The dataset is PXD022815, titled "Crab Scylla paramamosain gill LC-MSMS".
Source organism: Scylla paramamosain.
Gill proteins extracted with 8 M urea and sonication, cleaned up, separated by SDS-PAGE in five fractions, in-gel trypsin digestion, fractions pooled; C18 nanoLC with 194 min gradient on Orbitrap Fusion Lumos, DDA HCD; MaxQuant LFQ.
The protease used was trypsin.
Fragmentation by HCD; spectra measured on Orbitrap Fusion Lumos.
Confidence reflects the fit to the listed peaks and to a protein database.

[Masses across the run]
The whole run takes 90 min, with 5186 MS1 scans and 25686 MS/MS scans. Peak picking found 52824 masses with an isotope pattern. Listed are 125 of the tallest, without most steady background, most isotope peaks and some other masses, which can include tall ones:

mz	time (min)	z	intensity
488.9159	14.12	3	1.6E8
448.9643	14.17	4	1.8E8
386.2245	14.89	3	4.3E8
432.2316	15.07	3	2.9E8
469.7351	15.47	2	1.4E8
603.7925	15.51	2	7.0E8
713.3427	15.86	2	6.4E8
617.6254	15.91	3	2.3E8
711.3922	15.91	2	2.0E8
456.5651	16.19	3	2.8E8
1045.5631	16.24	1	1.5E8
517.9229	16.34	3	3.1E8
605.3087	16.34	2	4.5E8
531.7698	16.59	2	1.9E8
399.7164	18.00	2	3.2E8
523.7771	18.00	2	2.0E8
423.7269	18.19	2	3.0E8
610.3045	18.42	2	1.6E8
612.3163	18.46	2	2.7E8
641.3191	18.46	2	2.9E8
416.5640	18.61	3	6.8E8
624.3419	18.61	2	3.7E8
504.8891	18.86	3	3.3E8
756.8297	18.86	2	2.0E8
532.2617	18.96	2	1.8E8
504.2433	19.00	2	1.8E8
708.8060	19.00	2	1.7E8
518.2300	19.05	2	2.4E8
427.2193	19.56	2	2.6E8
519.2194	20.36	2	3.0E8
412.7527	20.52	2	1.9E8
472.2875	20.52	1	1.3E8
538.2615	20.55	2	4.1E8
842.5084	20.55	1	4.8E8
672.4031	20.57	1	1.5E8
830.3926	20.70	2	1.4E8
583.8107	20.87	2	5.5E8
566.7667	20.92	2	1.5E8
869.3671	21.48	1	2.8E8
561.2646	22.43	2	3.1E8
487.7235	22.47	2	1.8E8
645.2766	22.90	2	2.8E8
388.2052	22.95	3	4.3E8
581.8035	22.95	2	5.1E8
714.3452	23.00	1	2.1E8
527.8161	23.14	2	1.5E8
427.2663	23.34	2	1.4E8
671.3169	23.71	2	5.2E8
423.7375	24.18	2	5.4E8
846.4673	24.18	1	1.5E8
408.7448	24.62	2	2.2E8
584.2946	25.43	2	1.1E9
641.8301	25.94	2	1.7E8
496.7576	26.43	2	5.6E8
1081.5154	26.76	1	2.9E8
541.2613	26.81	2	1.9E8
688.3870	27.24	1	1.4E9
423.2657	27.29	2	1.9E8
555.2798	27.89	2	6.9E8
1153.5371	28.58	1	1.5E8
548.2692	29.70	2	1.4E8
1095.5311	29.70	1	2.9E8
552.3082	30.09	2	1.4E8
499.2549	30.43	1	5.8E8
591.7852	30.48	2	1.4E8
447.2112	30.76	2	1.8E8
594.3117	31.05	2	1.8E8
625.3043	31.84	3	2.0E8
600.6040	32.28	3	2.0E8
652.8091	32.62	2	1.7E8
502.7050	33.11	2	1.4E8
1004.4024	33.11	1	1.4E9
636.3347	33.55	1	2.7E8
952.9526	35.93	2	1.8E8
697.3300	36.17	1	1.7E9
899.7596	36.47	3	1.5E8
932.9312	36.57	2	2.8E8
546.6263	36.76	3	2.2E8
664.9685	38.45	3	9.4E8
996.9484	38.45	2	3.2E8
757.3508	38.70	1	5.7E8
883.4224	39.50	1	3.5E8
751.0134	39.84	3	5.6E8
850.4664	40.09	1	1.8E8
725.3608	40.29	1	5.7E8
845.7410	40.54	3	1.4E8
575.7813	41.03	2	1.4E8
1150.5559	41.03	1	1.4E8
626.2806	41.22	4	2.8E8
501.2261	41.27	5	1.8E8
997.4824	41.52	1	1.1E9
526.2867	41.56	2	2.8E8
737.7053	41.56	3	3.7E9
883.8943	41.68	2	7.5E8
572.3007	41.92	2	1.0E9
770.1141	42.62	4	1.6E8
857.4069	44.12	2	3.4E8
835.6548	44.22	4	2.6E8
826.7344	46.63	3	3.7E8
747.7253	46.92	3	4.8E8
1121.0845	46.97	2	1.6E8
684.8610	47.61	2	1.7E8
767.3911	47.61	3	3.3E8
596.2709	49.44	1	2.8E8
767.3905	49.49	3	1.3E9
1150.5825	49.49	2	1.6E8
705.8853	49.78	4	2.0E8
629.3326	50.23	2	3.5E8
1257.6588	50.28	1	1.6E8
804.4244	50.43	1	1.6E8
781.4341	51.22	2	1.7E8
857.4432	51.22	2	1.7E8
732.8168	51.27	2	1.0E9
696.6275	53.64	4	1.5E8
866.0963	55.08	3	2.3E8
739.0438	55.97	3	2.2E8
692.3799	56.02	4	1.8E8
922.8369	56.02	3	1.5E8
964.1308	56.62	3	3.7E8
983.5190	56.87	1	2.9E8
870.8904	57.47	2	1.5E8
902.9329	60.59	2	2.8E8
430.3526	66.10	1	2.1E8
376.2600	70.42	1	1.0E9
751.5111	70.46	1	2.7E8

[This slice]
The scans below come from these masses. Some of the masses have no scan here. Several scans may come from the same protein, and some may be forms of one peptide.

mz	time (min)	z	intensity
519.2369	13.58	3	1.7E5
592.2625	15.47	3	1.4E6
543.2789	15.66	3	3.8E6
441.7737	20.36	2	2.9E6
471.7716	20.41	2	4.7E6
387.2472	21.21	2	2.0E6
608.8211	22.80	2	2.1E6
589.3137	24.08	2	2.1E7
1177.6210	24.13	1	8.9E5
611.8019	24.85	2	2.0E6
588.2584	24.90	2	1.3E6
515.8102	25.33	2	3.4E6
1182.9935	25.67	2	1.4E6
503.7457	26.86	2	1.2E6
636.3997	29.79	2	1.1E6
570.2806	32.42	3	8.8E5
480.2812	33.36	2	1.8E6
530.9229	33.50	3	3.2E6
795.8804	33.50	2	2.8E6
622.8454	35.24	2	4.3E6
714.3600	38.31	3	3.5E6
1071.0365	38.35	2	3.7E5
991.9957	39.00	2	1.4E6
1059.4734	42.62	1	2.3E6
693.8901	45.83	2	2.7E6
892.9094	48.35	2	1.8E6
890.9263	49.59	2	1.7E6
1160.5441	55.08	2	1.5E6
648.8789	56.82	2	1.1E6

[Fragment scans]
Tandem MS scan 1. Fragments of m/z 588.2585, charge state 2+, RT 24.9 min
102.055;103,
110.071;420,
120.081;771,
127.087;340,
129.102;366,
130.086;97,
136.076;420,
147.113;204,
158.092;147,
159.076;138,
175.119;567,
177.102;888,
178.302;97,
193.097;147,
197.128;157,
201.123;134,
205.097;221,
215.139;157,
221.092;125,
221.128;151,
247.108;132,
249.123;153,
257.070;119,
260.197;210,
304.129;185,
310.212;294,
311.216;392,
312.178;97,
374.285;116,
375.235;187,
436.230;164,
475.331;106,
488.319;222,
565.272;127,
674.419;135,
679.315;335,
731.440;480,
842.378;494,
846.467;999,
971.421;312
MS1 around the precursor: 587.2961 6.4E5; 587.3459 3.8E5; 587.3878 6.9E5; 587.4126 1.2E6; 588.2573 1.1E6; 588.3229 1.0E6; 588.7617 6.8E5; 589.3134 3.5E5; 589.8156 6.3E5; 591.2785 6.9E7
Rank 1: GFEYNENFR - 0.99
Protein: Ferritin (O3P69_000403, A0AAW0UX55)
Assignments: immonium E = 102.055; immonium F = 120.081; immonium Y = 136.076; y1-NH3 = 158.092; y1 = 175.119; a2 = 177.102; b2 = 205.097; y3 = 436.230; y4 = 565.272; y5 = 679.315; y6 = 842.378; y7 = 971.421

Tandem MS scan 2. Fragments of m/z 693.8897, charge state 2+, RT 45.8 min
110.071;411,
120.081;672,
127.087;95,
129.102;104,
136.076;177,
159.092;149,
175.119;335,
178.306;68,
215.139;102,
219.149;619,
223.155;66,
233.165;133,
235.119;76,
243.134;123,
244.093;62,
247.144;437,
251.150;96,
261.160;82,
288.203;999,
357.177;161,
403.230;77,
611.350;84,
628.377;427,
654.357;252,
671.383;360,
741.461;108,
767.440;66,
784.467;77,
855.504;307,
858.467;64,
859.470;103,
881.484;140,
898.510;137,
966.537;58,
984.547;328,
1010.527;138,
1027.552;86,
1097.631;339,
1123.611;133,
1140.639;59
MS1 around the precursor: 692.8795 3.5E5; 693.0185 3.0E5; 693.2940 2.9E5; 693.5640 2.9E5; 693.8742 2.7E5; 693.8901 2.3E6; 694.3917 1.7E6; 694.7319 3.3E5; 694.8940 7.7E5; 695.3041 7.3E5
Rank 1: no confident match

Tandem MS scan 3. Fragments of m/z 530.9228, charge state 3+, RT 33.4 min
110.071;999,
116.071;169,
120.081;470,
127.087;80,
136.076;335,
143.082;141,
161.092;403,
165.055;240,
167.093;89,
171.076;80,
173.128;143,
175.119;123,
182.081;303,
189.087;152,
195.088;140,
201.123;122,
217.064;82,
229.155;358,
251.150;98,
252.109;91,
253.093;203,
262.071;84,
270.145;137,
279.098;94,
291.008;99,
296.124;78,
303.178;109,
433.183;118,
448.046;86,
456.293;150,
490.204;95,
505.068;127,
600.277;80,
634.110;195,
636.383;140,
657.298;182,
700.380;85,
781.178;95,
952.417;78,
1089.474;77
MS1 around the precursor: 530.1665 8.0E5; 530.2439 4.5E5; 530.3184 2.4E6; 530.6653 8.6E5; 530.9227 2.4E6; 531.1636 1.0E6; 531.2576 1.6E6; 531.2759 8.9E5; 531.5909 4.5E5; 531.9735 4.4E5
Rank 1: TSSLIHDSFLGHNY - 0.99
Protein: C-type lectin domain-containing protein (O3P69_014646, A0AAW0TXA8)
Assignments: immonium H = 110.071; immonium F = 120.081; immonium Y = 136.076; a2 = 161.092; int(GH-CO) = 167.093; b2-H2O = 171.076; int(SL-CO) = 173.128; y1 = 182.081; b2 = 189.087; int(GH) = 195.088; int(SL) = 201.123; int(IH) = 251.150; int(HN) = 252.109; int(HD) = 253.093; y2-NH3 = 279.098; y2 = 296.124; y3 = 433.183; y4 = 490.204; y8 = 952.417; y9 = 1089.474

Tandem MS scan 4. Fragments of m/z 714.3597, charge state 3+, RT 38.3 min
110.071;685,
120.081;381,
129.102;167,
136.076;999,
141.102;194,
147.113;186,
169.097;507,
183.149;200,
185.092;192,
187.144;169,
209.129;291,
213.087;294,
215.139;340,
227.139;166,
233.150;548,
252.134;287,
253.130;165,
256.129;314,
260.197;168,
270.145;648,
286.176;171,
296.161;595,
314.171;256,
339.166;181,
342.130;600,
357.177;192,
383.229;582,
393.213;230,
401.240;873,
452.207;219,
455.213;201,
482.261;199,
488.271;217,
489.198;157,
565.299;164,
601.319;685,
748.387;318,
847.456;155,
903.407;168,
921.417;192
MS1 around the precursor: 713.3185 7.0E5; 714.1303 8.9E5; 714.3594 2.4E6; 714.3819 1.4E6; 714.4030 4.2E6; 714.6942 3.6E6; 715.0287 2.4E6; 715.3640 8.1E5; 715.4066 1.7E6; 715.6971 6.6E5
Rank 1: YPGSGGGIHGGGSPIVFPDEIK - 0.60
Protein: C-type lectin domain-containing protein (O3P69_014646, A0AAW0TXA8), if the peptide is right
Assignments: immonium H = 110.071; immonium F = 120.081; y1-H2O = 129.102; immonium Y = 136.076; y1 = 147.113; y2 = 260.197; int(PDE) = 342.130; int(PDEI) = 455.213; int(FPDE) = 489.198; y5 = 601.319; y6 = 748.387; y7 = 847.456

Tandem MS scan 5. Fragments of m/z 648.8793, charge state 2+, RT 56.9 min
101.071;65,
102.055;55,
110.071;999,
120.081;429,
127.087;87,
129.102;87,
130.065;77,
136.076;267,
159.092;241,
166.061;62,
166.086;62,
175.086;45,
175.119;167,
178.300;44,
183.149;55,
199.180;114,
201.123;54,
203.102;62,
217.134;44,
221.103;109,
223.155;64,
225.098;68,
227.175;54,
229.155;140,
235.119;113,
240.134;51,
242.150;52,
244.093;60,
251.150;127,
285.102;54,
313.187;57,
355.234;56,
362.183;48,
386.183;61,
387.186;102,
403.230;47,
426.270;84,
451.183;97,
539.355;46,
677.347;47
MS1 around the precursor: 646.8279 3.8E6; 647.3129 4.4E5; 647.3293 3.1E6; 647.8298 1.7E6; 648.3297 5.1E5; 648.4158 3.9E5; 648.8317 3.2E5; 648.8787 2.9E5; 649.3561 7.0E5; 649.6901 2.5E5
Rank 1: ILQALQDQAAIL - 0.60
Protein: Ornithine aminotransferase (O3P69_018722, A0AAW0SUL5), if the peptide is right
Assignments: immonium Q = 101.071; a2 = 199.180; b2 = 227.175; b3 = 355.234; b4 = 426.270; b5 = 539.355

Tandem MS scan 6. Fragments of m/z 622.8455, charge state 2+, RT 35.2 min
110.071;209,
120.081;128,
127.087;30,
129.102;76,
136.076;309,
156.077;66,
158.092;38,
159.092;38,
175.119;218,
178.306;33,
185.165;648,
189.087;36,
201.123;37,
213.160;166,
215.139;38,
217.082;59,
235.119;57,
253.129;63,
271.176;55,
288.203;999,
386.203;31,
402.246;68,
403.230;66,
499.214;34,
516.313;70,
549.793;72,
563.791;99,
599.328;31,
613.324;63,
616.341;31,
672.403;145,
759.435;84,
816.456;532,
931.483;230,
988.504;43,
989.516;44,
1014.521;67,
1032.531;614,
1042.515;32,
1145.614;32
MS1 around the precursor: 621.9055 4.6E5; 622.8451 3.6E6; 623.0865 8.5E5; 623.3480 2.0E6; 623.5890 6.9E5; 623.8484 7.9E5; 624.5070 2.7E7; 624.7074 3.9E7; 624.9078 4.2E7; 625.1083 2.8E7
Rank 1: VITDGSGVIDIR - 0.99
Protein: Serine proteinase-like protein (O3P69_010878, D6N3A2)
Assignments: y1-NH3 = 158.092; y1 = 175.119; a2 = 185.165; int(TD-CO) = 189.087; b2 = 213.160; int(IT) = 215.139; int(TD) = 217.082; y2-NH3 = 271.176; y2 = 288.203; y3-NH3 = 386.203; y3 = 403.230; y4 = 516.313; y6 = 672.403; y7 = 759.435; y8 = 816.456; y9 = 931.483; y10-H2O = 1014.521; y10 = 1032.531; y11 = 1145.614

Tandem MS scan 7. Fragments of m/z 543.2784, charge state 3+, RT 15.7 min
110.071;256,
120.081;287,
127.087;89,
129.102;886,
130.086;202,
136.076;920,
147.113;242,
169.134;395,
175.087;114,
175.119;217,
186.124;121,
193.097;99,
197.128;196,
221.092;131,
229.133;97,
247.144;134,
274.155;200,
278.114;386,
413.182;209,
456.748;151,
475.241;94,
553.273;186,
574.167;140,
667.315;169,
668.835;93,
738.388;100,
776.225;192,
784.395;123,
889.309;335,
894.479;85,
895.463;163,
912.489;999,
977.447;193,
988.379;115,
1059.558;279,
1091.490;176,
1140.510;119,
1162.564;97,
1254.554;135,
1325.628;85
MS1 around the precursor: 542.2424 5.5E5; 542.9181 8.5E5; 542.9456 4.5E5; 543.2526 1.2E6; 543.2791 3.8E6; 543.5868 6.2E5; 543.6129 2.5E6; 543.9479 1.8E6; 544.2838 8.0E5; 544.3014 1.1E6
Rank 1: unassigned

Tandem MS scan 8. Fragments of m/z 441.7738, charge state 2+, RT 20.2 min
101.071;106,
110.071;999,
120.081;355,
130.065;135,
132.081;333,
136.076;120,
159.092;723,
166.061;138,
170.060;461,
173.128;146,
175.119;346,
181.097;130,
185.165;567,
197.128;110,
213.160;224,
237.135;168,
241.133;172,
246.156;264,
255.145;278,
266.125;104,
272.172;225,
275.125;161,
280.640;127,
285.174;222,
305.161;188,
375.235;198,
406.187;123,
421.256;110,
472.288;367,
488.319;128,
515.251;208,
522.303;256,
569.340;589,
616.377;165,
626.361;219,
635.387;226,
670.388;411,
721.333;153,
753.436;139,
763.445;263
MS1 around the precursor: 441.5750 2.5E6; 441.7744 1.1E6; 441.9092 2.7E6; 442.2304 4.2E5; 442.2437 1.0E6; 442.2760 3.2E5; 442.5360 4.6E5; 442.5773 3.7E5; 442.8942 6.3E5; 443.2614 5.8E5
Rank 1: VITPTVPR - 0.99
Protein: FAS1 domain-containing protein (O3P69_006417, A0AAW0U3W5)
Assignments: y1 = 175.119; a2 = 185.165; b2 = 213.160; y2-NH3 = 255.145; y2 = 272.172; y5^2+ = 285.174; y4 = 472.288; y5 = 569.340; y6 = 670.388

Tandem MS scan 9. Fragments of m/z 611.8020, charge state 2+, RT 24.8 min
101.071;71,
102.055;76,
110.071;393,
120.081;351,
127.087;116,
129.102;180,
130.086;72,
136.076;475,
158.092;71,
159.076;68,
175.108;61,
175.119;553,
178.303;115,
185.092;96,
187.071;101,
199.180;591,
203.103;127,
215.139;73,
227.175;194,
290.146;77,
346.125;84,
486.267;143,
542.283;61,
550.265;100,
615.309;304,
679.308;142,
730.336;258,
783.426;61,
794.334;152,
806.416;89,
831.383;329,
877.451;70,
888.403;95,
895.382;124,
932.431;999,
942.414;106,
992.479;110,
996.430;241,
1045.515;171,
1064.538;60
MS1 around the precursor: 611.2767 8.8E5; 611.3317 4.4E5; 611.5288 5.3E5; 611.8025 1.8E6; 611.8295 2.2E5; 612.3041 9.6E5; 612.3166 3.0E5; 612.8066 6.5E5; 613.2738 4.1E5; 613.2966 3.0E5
Rank 1: ILTTDELM(ox)DR - 0.99
Protein: FAS1 domain-containing protein (O3P69_006417, A0AAW0U3W5)
Assignments: immonium E = 102.055; y1-NH3 = 158.092; y1 = 175.119; a2 = 199.180; b2 = 227.175; y2 = 290.146; int(TDE) = 346.125; y4-CH4SO = 486.267; y4 = 550.265; y5-CH4SO = 615.309; y5 = 679.308; y6-CH4SO = 730.336; y6 = 794.334; y7-CH4SO = 831.383; y7 = 895.382; y8-CH4SO = 932.431; y8 = 996.430; y9-CH4SO = 1045.515

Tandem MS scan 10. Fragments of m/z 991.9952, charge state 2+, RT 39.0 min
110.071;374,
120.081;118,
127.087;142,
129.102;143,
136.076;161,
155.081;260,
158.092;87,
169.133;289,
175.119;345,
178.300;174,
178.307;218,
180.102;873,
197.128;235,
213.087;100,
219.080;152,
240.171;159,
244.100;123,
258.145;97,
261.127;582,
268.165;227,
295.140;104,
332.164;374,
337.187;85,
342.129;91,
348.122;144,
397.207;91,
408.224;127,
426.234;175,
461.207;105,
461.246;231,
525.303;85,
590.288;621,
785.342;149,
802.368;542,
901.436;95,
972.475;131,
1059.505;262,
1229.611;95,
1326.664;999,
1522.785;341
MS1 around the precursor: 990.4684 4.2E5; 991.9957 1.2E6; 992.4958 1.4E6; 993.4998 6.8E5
Rank 1: LM(ox)AEPVPGISAVPDETNAR - 0.99
Protein: UBC core domain-containing protein (O3P69_007865, A0AAW0SIA7)
Assignments: int(PG-CO) = 127.087; int(PG) = 155.081; y1-NH3 = 158.092; y1 = 175.119; b2-CH4SO = 197.128; int(PD) = 213.087; int(M(ox)A) = 219.080; int(GIS) = 258.145; b2 = 261.127; b3-CH4SO = 268.165; b3 = 332.164; int(PDE) = 342.129; int(M(ox)AE) = 348.122; b4-CH4SO = 397.207; int(PGISA) = 426.234; b4 = 461.207; y4 = 461.246; int(PGISAV) = 525.303; y5 = 590.288; y7-NH3 = 785.342; y7 = 802.368; y8 = 901.436; y9 = 972.475; y10 = 1059.505; y12 = 1229.611; y13 = 1326.664; y15 = 1522.785

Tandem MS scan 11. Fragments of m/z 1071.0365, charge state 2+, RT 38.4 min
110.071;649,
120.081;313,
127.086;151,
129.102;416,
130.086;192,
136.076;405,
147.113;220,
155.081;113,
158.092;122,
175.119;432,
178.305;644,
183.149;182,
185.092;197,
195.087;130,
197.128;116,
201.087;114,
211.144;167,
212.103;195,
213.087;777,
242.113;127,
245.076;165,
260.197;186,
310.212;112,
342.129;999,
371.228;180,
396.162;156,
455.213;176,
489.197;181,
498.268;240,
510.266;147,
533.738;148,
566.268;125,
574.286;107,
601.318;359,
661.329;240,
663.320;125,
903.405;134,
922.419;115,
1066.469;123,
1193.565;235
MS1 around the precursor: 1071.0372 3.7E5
Rank 1: YPGSGGGIHGGGSPIVFPDEIK - 0.60
Protein: C-type lectin domain-containing protein (O3P69_014646, A0AAW0TXA8), if the peptide is right
Assignments: immonium H = 110.071; immonium F = 120.081; y1-H2O = 129.102; y1-NH3 = 130.086; immonium Y = 136.076; y1 = 147.113; int(PGS) = 242.113; y2 = 260.197; int(PIV) = 310.212; int(PDE) = 342.129; y3-H2O = 371.228; int(PDEI) = 455.213; int(FPDE) = 489.197; b13-H2O^2+ = 533.738; y5 = 601.318; b11-H2O = 922.419; b13-H2O = 1066.469

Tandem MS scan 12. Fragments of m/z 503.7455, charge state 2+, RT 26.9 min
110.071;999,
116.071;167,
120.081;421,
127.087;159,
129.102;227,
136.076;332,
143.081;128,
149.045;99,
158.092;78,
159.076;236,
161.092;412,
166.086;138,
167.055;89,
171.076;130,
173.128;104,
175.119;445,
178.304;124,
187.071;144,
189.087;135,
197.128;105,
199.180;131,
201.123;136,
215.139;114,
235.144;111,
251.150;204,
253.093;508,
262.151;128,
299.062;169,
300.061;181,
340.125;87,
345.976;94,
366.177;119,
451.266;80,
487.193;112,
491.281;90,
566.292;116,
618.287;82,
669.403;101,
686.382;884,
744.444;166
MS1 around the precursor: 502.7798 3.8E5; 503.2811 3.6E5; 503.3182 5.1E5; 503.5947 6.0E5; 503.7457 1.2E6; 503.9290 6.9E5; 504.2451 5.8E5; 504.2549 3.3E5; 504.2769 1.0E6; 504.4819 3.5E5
Rank 1: TSSLIHDSF - 0.50
Protein: C-type lectin domain-containing protein (O3P69_014646, A0AAW0TXA8), if the peptide is right
Assignments: immonium H = 110.071; immonium F = 120.081; a2 = 161.092; y1 = 166.086; b2-H2O = 171.076; b2 = 189.087; int(HDS) = 340.125; int(IHD) = 366.177; int(SLIH) = 451.266; y4-H2O = 487.193; y5 = 618.287

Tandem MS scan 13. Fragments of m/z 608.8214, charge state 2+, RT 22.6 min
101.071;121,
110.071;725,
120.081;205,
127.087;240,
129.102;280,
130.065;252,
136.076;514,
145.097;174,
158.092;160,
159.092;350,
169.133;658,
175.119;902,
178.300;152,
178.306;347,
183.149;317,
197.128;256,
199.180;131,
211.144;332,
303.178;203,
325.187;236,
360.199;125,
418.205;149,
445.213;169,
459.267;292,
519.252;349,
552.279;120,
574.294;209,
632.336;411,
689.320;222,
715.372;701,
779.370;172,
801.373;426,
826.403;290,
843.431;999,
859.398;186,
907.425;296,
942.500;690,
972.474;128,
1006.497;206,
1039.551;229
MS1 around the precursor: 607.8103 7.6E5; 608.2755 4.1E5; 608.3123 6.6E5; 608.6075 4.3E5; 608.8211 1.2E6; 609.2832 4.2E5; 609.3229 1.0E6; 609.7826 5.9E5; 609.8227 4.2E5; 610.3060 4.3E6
Rank 1: LPVQM(ox)LTQDR - 0.99
Protein: N-acetylneuraminate lyase (O3P69_008640, A0AAW0SPJ7)
Assignments: immonium Q = 101.071; y1-NH3 = 158.092; y1 = 175.119; a2 = 183.149; b2 = 211.144; int(PVQ) = 325.187; y3 = 418.205; y7-H2O^2+ = 445.213; y4 = 519.252; y9^2+ = 552.279; y5 = 632.336; y6-CH4SO = 715.372; y6 = 779.370; y7-CH4SO = 843.431; y7 = 907.425; y8-CH4SO = 942.500; y8 = 1006.497; y9-CH4SO = 1039.551

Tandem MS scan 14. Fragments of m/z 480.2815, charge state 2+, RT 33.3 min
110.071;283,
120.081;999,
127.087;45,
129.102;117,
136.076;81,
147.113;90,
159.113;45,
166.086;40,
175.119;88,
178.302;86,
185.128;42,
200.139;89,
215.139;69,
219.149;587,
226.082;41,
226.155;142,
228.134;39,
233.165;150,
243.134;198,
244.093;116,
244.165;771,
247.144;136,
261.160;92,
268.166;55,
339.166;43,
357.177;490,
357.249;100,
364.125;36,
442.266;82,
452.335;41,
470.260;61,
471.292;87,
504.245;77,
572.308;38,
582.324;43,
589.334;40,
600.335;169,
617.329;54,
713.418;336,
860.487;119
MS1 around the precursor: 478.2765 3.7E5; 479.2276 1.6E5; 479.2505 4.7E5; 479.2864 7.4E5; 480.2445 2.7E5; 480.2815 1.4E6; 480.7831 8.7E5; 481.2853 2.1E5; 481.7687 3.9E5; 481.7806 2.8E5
Rank 1: VFLENLPK - 0.99
Protein: RRM domain-containing protein (O3P69_000744, A0AAW0US03)
Assignments: immonium F = 120.081; y1-H2O = 129.102; y1 = 147.113; int(NL-CO) = 200.139; int(LE-CO) = 215.139; a2 = 219.149; int(EN-H2O) = 226.082; y2-H2O = 226.155; int(NL) = 228.134; int(FL-CO) = 233.165; int(LE) = 243.134; int(EN) = 244.093; y2 = 244.165; b2 = 247.144; int(FL) = 261.160; int(LEN-H2O) = 339.166; int(LEN) = 357.177; y3 = 357.249; int(LENL) = 470.260; y4 = 471.292; int(FLEN) = 504.245; y5-H2O = 582.324; y5 = 600.335; y6 = 713.418; y7 = 860.487

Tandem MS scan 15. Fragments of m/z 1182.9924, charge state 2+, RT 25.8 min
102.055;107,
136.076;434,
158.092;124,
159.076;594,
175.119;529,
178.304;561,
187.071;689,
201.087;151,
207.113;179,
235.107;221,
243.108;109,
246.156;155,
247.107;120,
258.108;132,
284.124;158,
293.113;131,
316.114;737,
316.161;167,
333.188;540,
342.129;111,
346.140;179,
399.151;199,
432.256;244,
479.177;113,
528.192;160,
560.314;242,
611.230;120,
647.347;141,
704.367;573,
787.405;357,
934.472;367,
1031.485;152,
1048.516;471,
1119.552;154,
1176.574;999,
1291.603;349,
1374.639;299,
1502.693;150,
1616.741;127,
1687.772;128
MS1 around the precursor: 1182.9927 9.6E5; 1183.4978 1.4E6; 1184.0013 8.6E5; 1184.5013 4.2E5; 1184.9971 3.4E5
Rank 1: DAEYAANQM(ox)DGANFM(ox)GSQVSAR - 0.90
Protein: RRM domain-containing protein (O3P69_000744, A0AAW0US03)
Assignments: immonium E = 102.055; immonium Y = 136.076; y1-NH3 = 158.092; a2 = 159.076; y1 = 175.119; b2 = 187.071; int(AE) = 201.087; int(YA-CO) = 207.113; int(YA) = 235.107; int(NQ) = 243.108; y2 = 246.156; int(EY) = 293.113; b3 = 316.114; y3-NH3 = 316.161; y3 = 333.188; y4 = 432.256; b4 = 479.177; y5 = 560.314; y6 = 647.347; y7 = 704.367; y8-CH4SO = 787.405; y9-CH4SO = 934.472; y10-CH4SO = 1048.516; y11-CH4SO = 1119.552; y12-CH4SO = 1176.574; y13-CH4SO = 1291.603

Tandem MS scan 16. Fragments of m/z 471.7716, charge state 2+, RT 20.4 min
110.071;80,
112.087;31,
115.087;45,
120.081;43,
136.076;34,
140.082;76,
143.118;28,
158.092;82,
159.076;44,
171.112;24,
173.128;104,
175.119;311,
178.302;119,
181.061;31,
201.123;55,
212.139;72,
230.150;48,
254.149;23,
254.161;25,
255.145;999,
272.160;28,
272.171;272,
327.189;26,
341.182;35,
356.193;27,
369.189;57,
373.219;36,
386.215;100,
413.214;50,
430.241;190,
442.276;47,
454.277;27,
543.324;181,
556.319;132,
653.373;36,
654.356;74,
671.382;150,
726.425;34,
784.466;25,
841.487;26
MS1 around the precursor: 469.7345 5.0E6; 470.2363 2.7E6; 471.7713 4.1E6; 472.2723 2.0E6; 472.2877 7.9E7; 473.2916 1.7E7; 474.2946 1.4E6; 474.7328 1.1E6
Rank 1: TGLQLGPTR - 0.98
Protein: N-acetylneuraminate lyase (O3P69_008640, A0AAW0SPJ7)
Assignments: immonium R-NH3 = 112.087; int(GL-CO) = 143.118; y1-NH3 = 158.092; b2 = 159.076; int(GL) = 171.112; y1 = 175.119; b3-H2O = 254.149; b3 = 272.160; y6-H2O^2+ = 327.189; y3-NH3 = 356.193; y3 = 373.219; y4-NH3 = 413.214; y4 = 430.241; y5 = 543.324; y6-H2O = 653.373; y6-NH3 = 654.356; y6 = 671.382; y7 = 784.466; y8 = 841.487

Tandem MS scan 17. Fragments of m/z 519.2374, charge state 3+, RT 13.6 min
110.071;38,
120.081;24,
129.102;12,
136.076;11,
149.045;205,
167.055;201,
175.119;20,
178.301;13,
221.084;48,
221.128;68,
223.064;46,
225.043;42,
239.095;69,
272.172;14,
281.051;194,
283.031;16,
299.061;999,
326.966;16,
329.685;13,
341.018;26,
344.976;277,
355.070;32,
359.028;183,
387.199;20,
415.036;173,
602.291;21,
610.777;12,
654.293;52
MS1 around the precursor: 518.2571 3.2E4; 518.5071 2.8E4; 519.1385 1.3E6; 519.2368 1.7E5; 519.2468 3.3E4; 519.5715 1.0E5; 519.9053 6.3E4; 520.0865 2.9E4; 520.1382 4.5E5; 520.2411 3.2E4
Rank 1: TFSGSSTDDETRPR - 0.90
Protein: N-myc downstream regulated (O3P69_004730, A0AAW0UAY8)
Assignments: immonium F = 120.081; y1 = 175.119; a2 = 221.128; y2 = 272.172; y5^2+ = 329.685; y6^2+ = 387.199; y11^2+ = 610.777; y12^2+ = 654.293

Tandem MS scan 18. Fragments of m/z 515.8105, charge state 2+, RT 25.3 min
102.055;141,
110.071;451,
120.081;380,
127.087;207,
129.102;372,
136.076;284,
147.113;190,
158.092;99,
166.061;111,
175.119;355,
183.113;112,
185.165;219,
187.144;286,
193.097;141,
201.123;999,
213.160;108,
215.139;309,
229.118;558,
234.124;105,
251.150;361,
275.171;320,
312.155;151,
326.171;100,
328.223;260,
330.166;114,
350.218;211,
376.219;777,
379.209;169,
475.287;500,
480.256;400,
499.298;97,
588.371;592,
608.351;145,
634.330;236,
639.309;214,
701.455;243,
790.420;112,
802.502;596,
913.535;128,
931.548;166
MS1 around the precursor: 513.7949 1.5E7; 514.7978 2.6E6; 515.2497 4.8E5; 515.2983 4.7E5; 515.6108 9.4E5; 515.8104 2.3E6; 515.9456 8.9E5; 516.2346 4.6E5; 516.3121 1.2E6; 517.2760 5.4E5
Rank 1: VETLLVTGAK - 0.99
Protein: N-myc downstream regulated (O3P69_004730, A0AAW0UAY8)
Assignments: immonium E = 102.055; y1-H2O = 129.102; y1 = 147.113; int(LV-CO) = 185.165; int(TL-CO) = 187.144; a2 = 201.123; int(LV) = 213.160; int(TL) = 215.139; b2 = 229.118; y3 = 275.171; b3-H2O = 312.155; int(TLL) = 328.223; b3 = 330.166; y4 = 376.219; y5 = 475.287; y6 = 588.371; y7 = 701.455; y8 = 802.502; y9-H2O = 913.535; y9 = 931.548

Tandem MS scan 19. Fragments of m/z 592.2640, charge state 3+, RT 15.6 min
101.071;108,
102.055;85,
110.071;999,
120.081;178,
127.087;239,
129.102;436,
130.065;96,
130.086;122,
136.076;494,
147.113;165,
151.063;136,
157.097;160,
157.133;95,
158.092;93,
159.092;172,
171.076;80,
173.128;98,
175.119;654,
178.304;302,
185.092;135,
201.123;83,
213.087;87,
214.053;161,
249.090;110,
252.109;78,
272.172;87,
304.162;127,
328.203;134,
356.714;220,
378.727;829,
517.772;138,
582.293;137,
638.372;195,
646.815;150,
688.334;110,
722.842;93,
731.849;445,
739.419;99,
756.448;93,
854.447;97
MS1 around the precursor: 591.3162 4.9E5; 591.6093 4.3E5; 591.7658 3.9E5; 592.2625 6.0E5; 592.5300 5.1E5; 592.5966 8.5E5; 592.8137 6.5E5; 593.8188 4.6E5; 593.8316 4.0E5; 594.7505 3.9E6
Rank 1: TM(ox)SM(ox)EEYDTPNLRR - 0.99
Protein: N-myc downstream regulated (O3P69_004730, A0AAW0UAY8)
Assignments: immonium E = 102.055; immonium Y = 136.076; y1-NH3 = 158.092; y1 = 175.119; b2-CH4SO = 185.092; b2 = 249.090; y5^2+ = 328.203; y6^2+ = 378.727; y8^2+ = 517.772; y9^2+ = 582.293; y5-NH3 = 638.372; y10^2+ = 646.815; y6-NH3 = 739.419; y6 = 756.448; y7-NH3 = 854.447

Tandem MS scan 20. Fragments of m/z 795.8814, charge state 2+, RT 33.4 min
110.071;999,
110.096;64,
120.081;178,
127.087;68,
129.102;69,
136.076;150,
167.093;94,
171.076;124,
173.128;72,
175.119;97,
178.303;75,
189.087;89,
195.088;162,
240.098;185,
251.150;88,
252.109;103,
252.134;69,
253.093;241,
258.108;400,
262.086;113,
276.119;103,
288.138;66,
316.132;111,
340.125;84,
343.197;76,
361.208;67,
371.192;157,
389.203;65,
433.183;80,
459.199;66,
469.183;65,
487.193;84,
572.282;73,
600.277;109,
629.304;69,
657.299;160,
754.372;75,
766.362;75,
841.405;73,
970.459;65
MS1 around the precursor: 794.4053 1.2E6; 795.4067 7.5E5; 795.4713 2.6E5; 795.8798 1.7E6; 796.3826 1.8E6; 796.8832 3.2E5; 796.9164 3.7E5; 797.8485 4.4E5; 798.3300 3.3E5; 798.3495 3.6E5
Rank 1: TSSLIHDSFLGHNY - 0.85
Protein: C-type lectin domain-containing protein (O3P69_014646, A0AAW0TXA8)
Assignments: immonium H = 110.071; immonium F = 120.081; immonium Y = 136.076; int(GH-CO) = 167.093; b2-H2O = 171.076; b2 = 189.087; int(GH) = 195.088; int(IH) = 251.150; int(HN) = 252.109; int(HD) = 253.093; b3-H2O = 258.108; b3 = 276.119; int(HDS) = 340.125; a4 = 361.208; b4-H2O = 371.192; b4 = 389.203; y3 = 433.183; int(HDSF) = 487.193; b7 = 754.372; b8 = 841.405; b9-H2O = 970.459

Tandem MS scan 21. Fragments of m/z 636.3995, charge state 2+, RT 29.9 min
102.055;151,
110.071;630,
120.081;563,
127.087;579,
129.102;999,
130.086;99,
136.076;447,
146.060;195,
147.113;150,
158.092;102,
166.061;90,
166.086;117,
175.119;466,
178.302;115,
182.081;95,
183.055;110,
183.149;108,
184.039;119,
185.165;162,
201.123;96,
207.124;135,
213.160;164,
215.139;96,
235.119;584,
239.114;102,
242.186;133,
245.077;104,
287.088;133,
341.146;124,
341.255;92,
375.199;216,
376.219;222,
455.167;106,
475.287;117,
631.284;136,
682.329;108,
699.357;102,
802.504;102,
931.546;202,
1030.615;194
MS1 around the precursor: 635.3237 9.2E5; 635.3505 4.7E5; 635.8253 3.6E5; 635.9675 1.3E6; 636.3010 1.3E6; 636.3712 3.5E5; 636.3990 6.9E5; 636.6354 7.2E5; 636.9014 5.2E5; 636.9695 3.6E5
Relative to scan 18, the neutral mass is about 241.18 Da heavier. The peaks in common include scan 18's y1, y4, y5, y8 and y9.
Rank 1: LKVETLLVTGAK - 0.99
Protein: N-myc downstream regulated (O3P69_004730, A0AAW0UAY8)
Assignments: immonium E = 102.055; y1-H2O = 129.102; y1-NH3 = 130.086; y1 = 147.113; y2-NH3 = 201.123; b2 = 242.186; b3 = 341.255; y4 = 376.219; y5 = 475.287; y8 = 802.504; y9 = 931.546; y10 = 1030.615

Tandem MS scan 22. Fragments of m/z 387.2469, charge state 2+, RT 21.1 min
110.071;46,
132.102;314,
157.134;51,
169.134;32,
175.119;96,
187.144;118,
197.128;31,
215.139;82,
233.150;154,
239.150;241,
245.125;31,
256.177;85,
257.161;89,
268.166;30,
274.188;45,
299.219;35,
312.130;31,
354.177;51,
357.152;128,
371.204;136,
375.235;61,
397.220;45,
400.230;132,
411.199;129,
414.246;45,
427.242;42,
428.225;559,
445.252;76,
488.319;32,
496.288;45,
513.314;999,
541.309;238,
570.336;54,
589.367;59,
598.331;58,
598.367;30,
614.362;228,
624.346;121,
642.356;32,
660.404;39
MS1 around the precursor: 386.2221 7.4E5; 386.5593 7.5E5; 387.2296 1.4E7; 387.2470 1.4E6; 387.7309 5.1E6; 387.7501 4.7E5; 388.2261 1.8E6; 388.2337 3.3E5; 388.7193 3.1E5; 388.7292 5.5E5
Rank 1: LATLISR - 0.85
Protein: Endoplasmic reticulum transmembrane protein (O3P69_002627, A0AAW0ULD1)
Assignments: a2 = 157.134; y1 = 175.119; y2-NH3 = 245.125; b3-H2O = 268.166; y3 = 375.235; y4 = 488.319; y5 = 589.367; y6 = 660.404

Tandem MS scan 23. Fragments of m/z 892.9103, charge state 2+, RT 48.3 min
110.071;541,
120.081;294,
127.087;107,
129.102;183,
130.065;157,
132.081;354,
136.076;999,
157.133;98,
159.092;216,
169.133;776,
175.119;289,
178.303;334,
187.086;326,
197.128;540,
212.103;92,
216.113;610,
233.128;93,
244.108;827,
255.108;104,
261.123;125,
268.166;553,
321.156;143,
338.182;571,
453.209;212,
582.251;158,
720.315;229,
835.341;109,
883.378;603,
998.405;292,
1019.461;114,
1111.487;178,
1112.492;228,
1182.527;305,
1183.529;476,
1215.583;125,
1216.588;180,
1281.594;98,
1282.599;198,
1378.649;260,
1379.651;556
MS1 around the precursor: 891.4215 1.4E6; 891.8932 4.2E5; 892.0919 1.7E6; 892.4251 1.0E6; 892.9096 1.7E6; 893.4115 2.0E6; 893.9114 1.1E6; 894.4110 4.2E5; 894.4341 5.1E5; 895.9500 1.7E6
Rank 1: GWYPVAIDTAEEDRY - 0.99
Protein: C-type lectin domain-containing protein (O3P69_014646, A0AAW0TXA8)
Assignments: immonium Y = 136.076; immonium W = 159.092; int(PV-CO) = 169.133; int(PV) = 197.128; a2 = 216.113; int(YP-CO) = 233.128; b2 = 244.108; int(YP) = 261.123; int(PVA) = 268.166; y2-NH3 = 321.156; y2 = 338.182; y3 = 453.209; y4 = 582.251; y7 = 883.378; y8 = 998.405; y9 = 1111.487; y9 M+1 = 1112.492; y10 = 1182.527; y11 = 1281.594; y12 = 1378.649

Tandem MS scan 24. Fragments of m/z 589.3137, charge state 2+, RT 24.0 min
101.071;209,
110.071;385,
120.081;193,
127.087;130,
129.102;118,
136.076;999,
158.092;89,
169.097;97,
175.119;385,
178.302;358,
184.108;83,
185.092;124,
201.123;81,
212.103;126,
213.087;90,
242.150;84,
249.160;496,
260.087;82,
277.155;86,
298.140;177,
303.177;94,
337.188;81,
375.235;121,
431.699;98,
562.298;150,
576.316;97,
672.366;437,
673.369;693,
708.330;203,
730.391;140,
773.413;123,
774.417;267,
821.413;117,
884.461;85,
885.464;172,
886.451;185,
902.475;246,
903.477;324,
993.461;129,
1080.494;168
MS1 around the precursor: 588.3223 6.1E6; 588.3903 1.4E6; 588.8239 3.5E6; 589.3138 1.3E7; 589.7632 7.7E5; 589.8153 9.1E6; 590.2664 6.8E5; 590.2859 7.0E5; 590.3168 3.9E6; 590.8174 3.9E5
Rank 1: YLQTPAELSR - 0.99
Protein: Serine proteinase-like protein (O3P69_010878, D6N3A2)
Assignments: immonium Q = 101.071; immonium Y = 136.076; y1-NH3 = 158.092; y1 = 175.119; a2 = 249.160; b2 = 277.155; int(PAE) = 298.140; y3 = 375.235; y6 = 672.366; y7 = 773.413

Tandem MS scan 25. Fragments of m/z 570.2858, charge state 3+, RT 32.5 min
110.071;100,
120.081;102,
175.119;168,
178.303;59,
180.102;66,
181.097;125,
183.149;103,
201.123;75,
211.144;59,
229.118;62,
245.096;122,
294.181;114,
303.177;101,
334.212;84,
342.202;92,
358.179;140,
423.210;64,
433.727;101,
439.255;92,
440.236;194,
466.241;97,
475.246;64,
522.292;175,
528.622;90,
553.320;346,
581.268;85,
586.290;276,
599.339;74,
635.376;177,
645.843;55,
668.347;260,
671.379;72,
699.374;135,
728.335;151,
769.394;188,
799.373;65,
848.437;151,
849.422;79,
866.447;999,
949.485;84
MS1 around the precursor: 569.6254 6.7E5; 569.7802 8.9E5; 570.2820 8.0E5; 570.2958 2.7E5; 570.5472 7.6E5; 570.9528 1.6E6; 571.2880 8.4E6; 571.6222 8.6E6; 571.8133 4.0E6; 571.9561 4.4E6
Rank 1: TMWIEVGQVGANFTR - 0.35
Protein: Titin (O3P69_011386, A0AAW0T581), if the peptide is right
Assignments: immonium F = 120.081; y1 = 175.119; y9-H2O^2+ = 466.241; y9^2+ = 475.246; y12^2+ = 645.843; b7-H2O = 799.373; y9 = 949.485

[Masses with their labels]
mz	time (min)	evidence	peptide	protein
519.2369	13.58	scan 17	TFSGSSTDDETRPR	N-myc downstream regulated (A0AAW0UAY8)
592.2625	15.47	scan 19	TM(ox)SM(ox)EEYDTPNLRR	N-myc downstream regulated (A0AAW0UAY8)
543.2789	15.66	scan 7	not assigned	-
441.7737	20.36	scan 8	VITPTVPR	FAS1 domain-containing protein (A0AAW0U3W5)
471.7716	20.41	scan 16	TGLQLGPTR	N-acetylneuraminate lyase (A0AAW0SPJ7)
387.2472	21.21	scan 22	LATLISR	Endoplasmic reticulum transmembrane protein (A0AAW0ULD1)
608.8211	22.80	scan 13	LPVQM(ox)LTQDR	N-acetylneuraminate lyase (A0AAW0SPJ7)
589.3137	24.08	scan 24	YLQTPAELSR	Serine proteinase-like protein (D6N3A2)
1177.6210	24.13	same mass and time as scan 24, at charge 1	YLQTPAELSR	Serine proteinase-like protein (D6N3A2)
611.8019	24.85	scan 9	ILTTDELM(ox)DR	FAS1 domain-containing protein (A0AAW0U3W5)
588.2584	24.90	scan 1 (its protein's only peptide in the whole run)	GFEYNENFR	Ferritin (A0AAW0UX55) (rests on one peptide)
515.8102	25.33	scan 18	VETLLVTGAK	N-myc downstream regulated (A0AAW0UAY8)
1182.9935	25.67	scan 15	DAEYAANQM(ox)DGANFM(ox)GSQVSAR	RRM domain-containing protein (A0AAW0US03)
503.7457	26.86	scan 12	TSSLIHDSF (uncertain)	C-type lectin domain-containing protein (A0AAW0TXA8), if the peptide is right
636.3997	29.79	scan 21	LKVETLLVTGAK	N-myc downstream regulated (A0AAW0UAY8)
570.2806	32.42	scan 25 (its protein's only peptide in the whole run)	TMWIEVGQVGANFTR (only a guess)	Titin (A0AAW0T581), if the peptide is right (rests on one peptide)
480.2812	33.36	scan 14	VFLENLPK	RRM domain-containing protein (A0AAW0US03)
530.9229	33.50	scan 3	TSSLIHDSFLGHNY	C-type lectin domain-containing protein (A0AAW0TXA8)
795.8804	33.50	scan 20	TSSLIHDSFLGHNY	C-type lectin domain-containing protein (A0AAW0TXA8)
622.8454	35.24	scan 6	VITDGSGVIDIR	Serine proteinase-like protein (D6N3A2)
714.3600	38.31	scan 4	YPGSGGGIHGGGSPIVFPDEIK (uncertain)	C-type lectin domain-containing protein (A0AAW0TXA8), if the peptide is right
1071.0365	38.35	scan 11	YPGSGGGIHGGGSPIVFPDEIK (uncertain)	C-type lectin domain-containing protein (A0AAW0TXA8), if the peptide is right
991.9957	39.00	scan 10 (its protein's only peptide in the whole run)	LM(ox)AEPVPGISAVPDETNAR	UBC core domain-containing protein (A0AAW0SIA7) (rests on one peptide)
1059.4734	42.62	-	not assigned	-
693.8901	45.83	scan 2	not assigned	-
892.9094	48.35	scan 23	GWYPVAIDTAEEDRY	C-type lectin domain-containing protein (A0AAW0TXA8)
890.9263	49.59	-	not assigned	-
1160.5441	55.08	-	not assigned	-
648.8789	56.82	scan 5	ILQALQDQAAIL (uncertain)	Ornithine aminotransferase (A0AAW0SUL5), if the peptide is right

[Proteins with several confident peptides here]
- Scans 3, 20 and 23: 2 peptides of C-type lectin domain-containing protein (O3P69_014646, A0AAW0TXA8). These scans cover residues 121-134 and 161-175 of its 565 residues. Scans 4, 11 and 12 may belong here too.
- Scans 6 and 24: 2 peptides of Serine proteinase-like protein (O3P69_010878, D6N3A2). These scans cover residues 48-59 and 208-217 of its 369 residues.
- Scans 8 and 9: 2 peptides of FAS1 domain-containing protein (O3P69_006417, A0AAW0U3W5). These scans cover residues 155-162 and 413-422 of its 701 residues.
- Scans 13 and 16: 2 peptides of N-acetylneuraminate lyase (O3P69_008640, A0AAW0SPJ7). These scans cover residues 288-306 of its 322 residues.
- Scans 14 and 15: 2 peptides of RRM domain-containing protein (O3P69_000744, A0AAW0US03). These scans cover residues 15-22 and 61-82 of its 342 residues.
- Scans 17, 18, 19 and 21: 4 peptides of N-myc downstream regulated (O3P69_004730, A0AAW0UAY8). These scans cover residues 229-240, 305-318 and 322-335 of its 346 residues.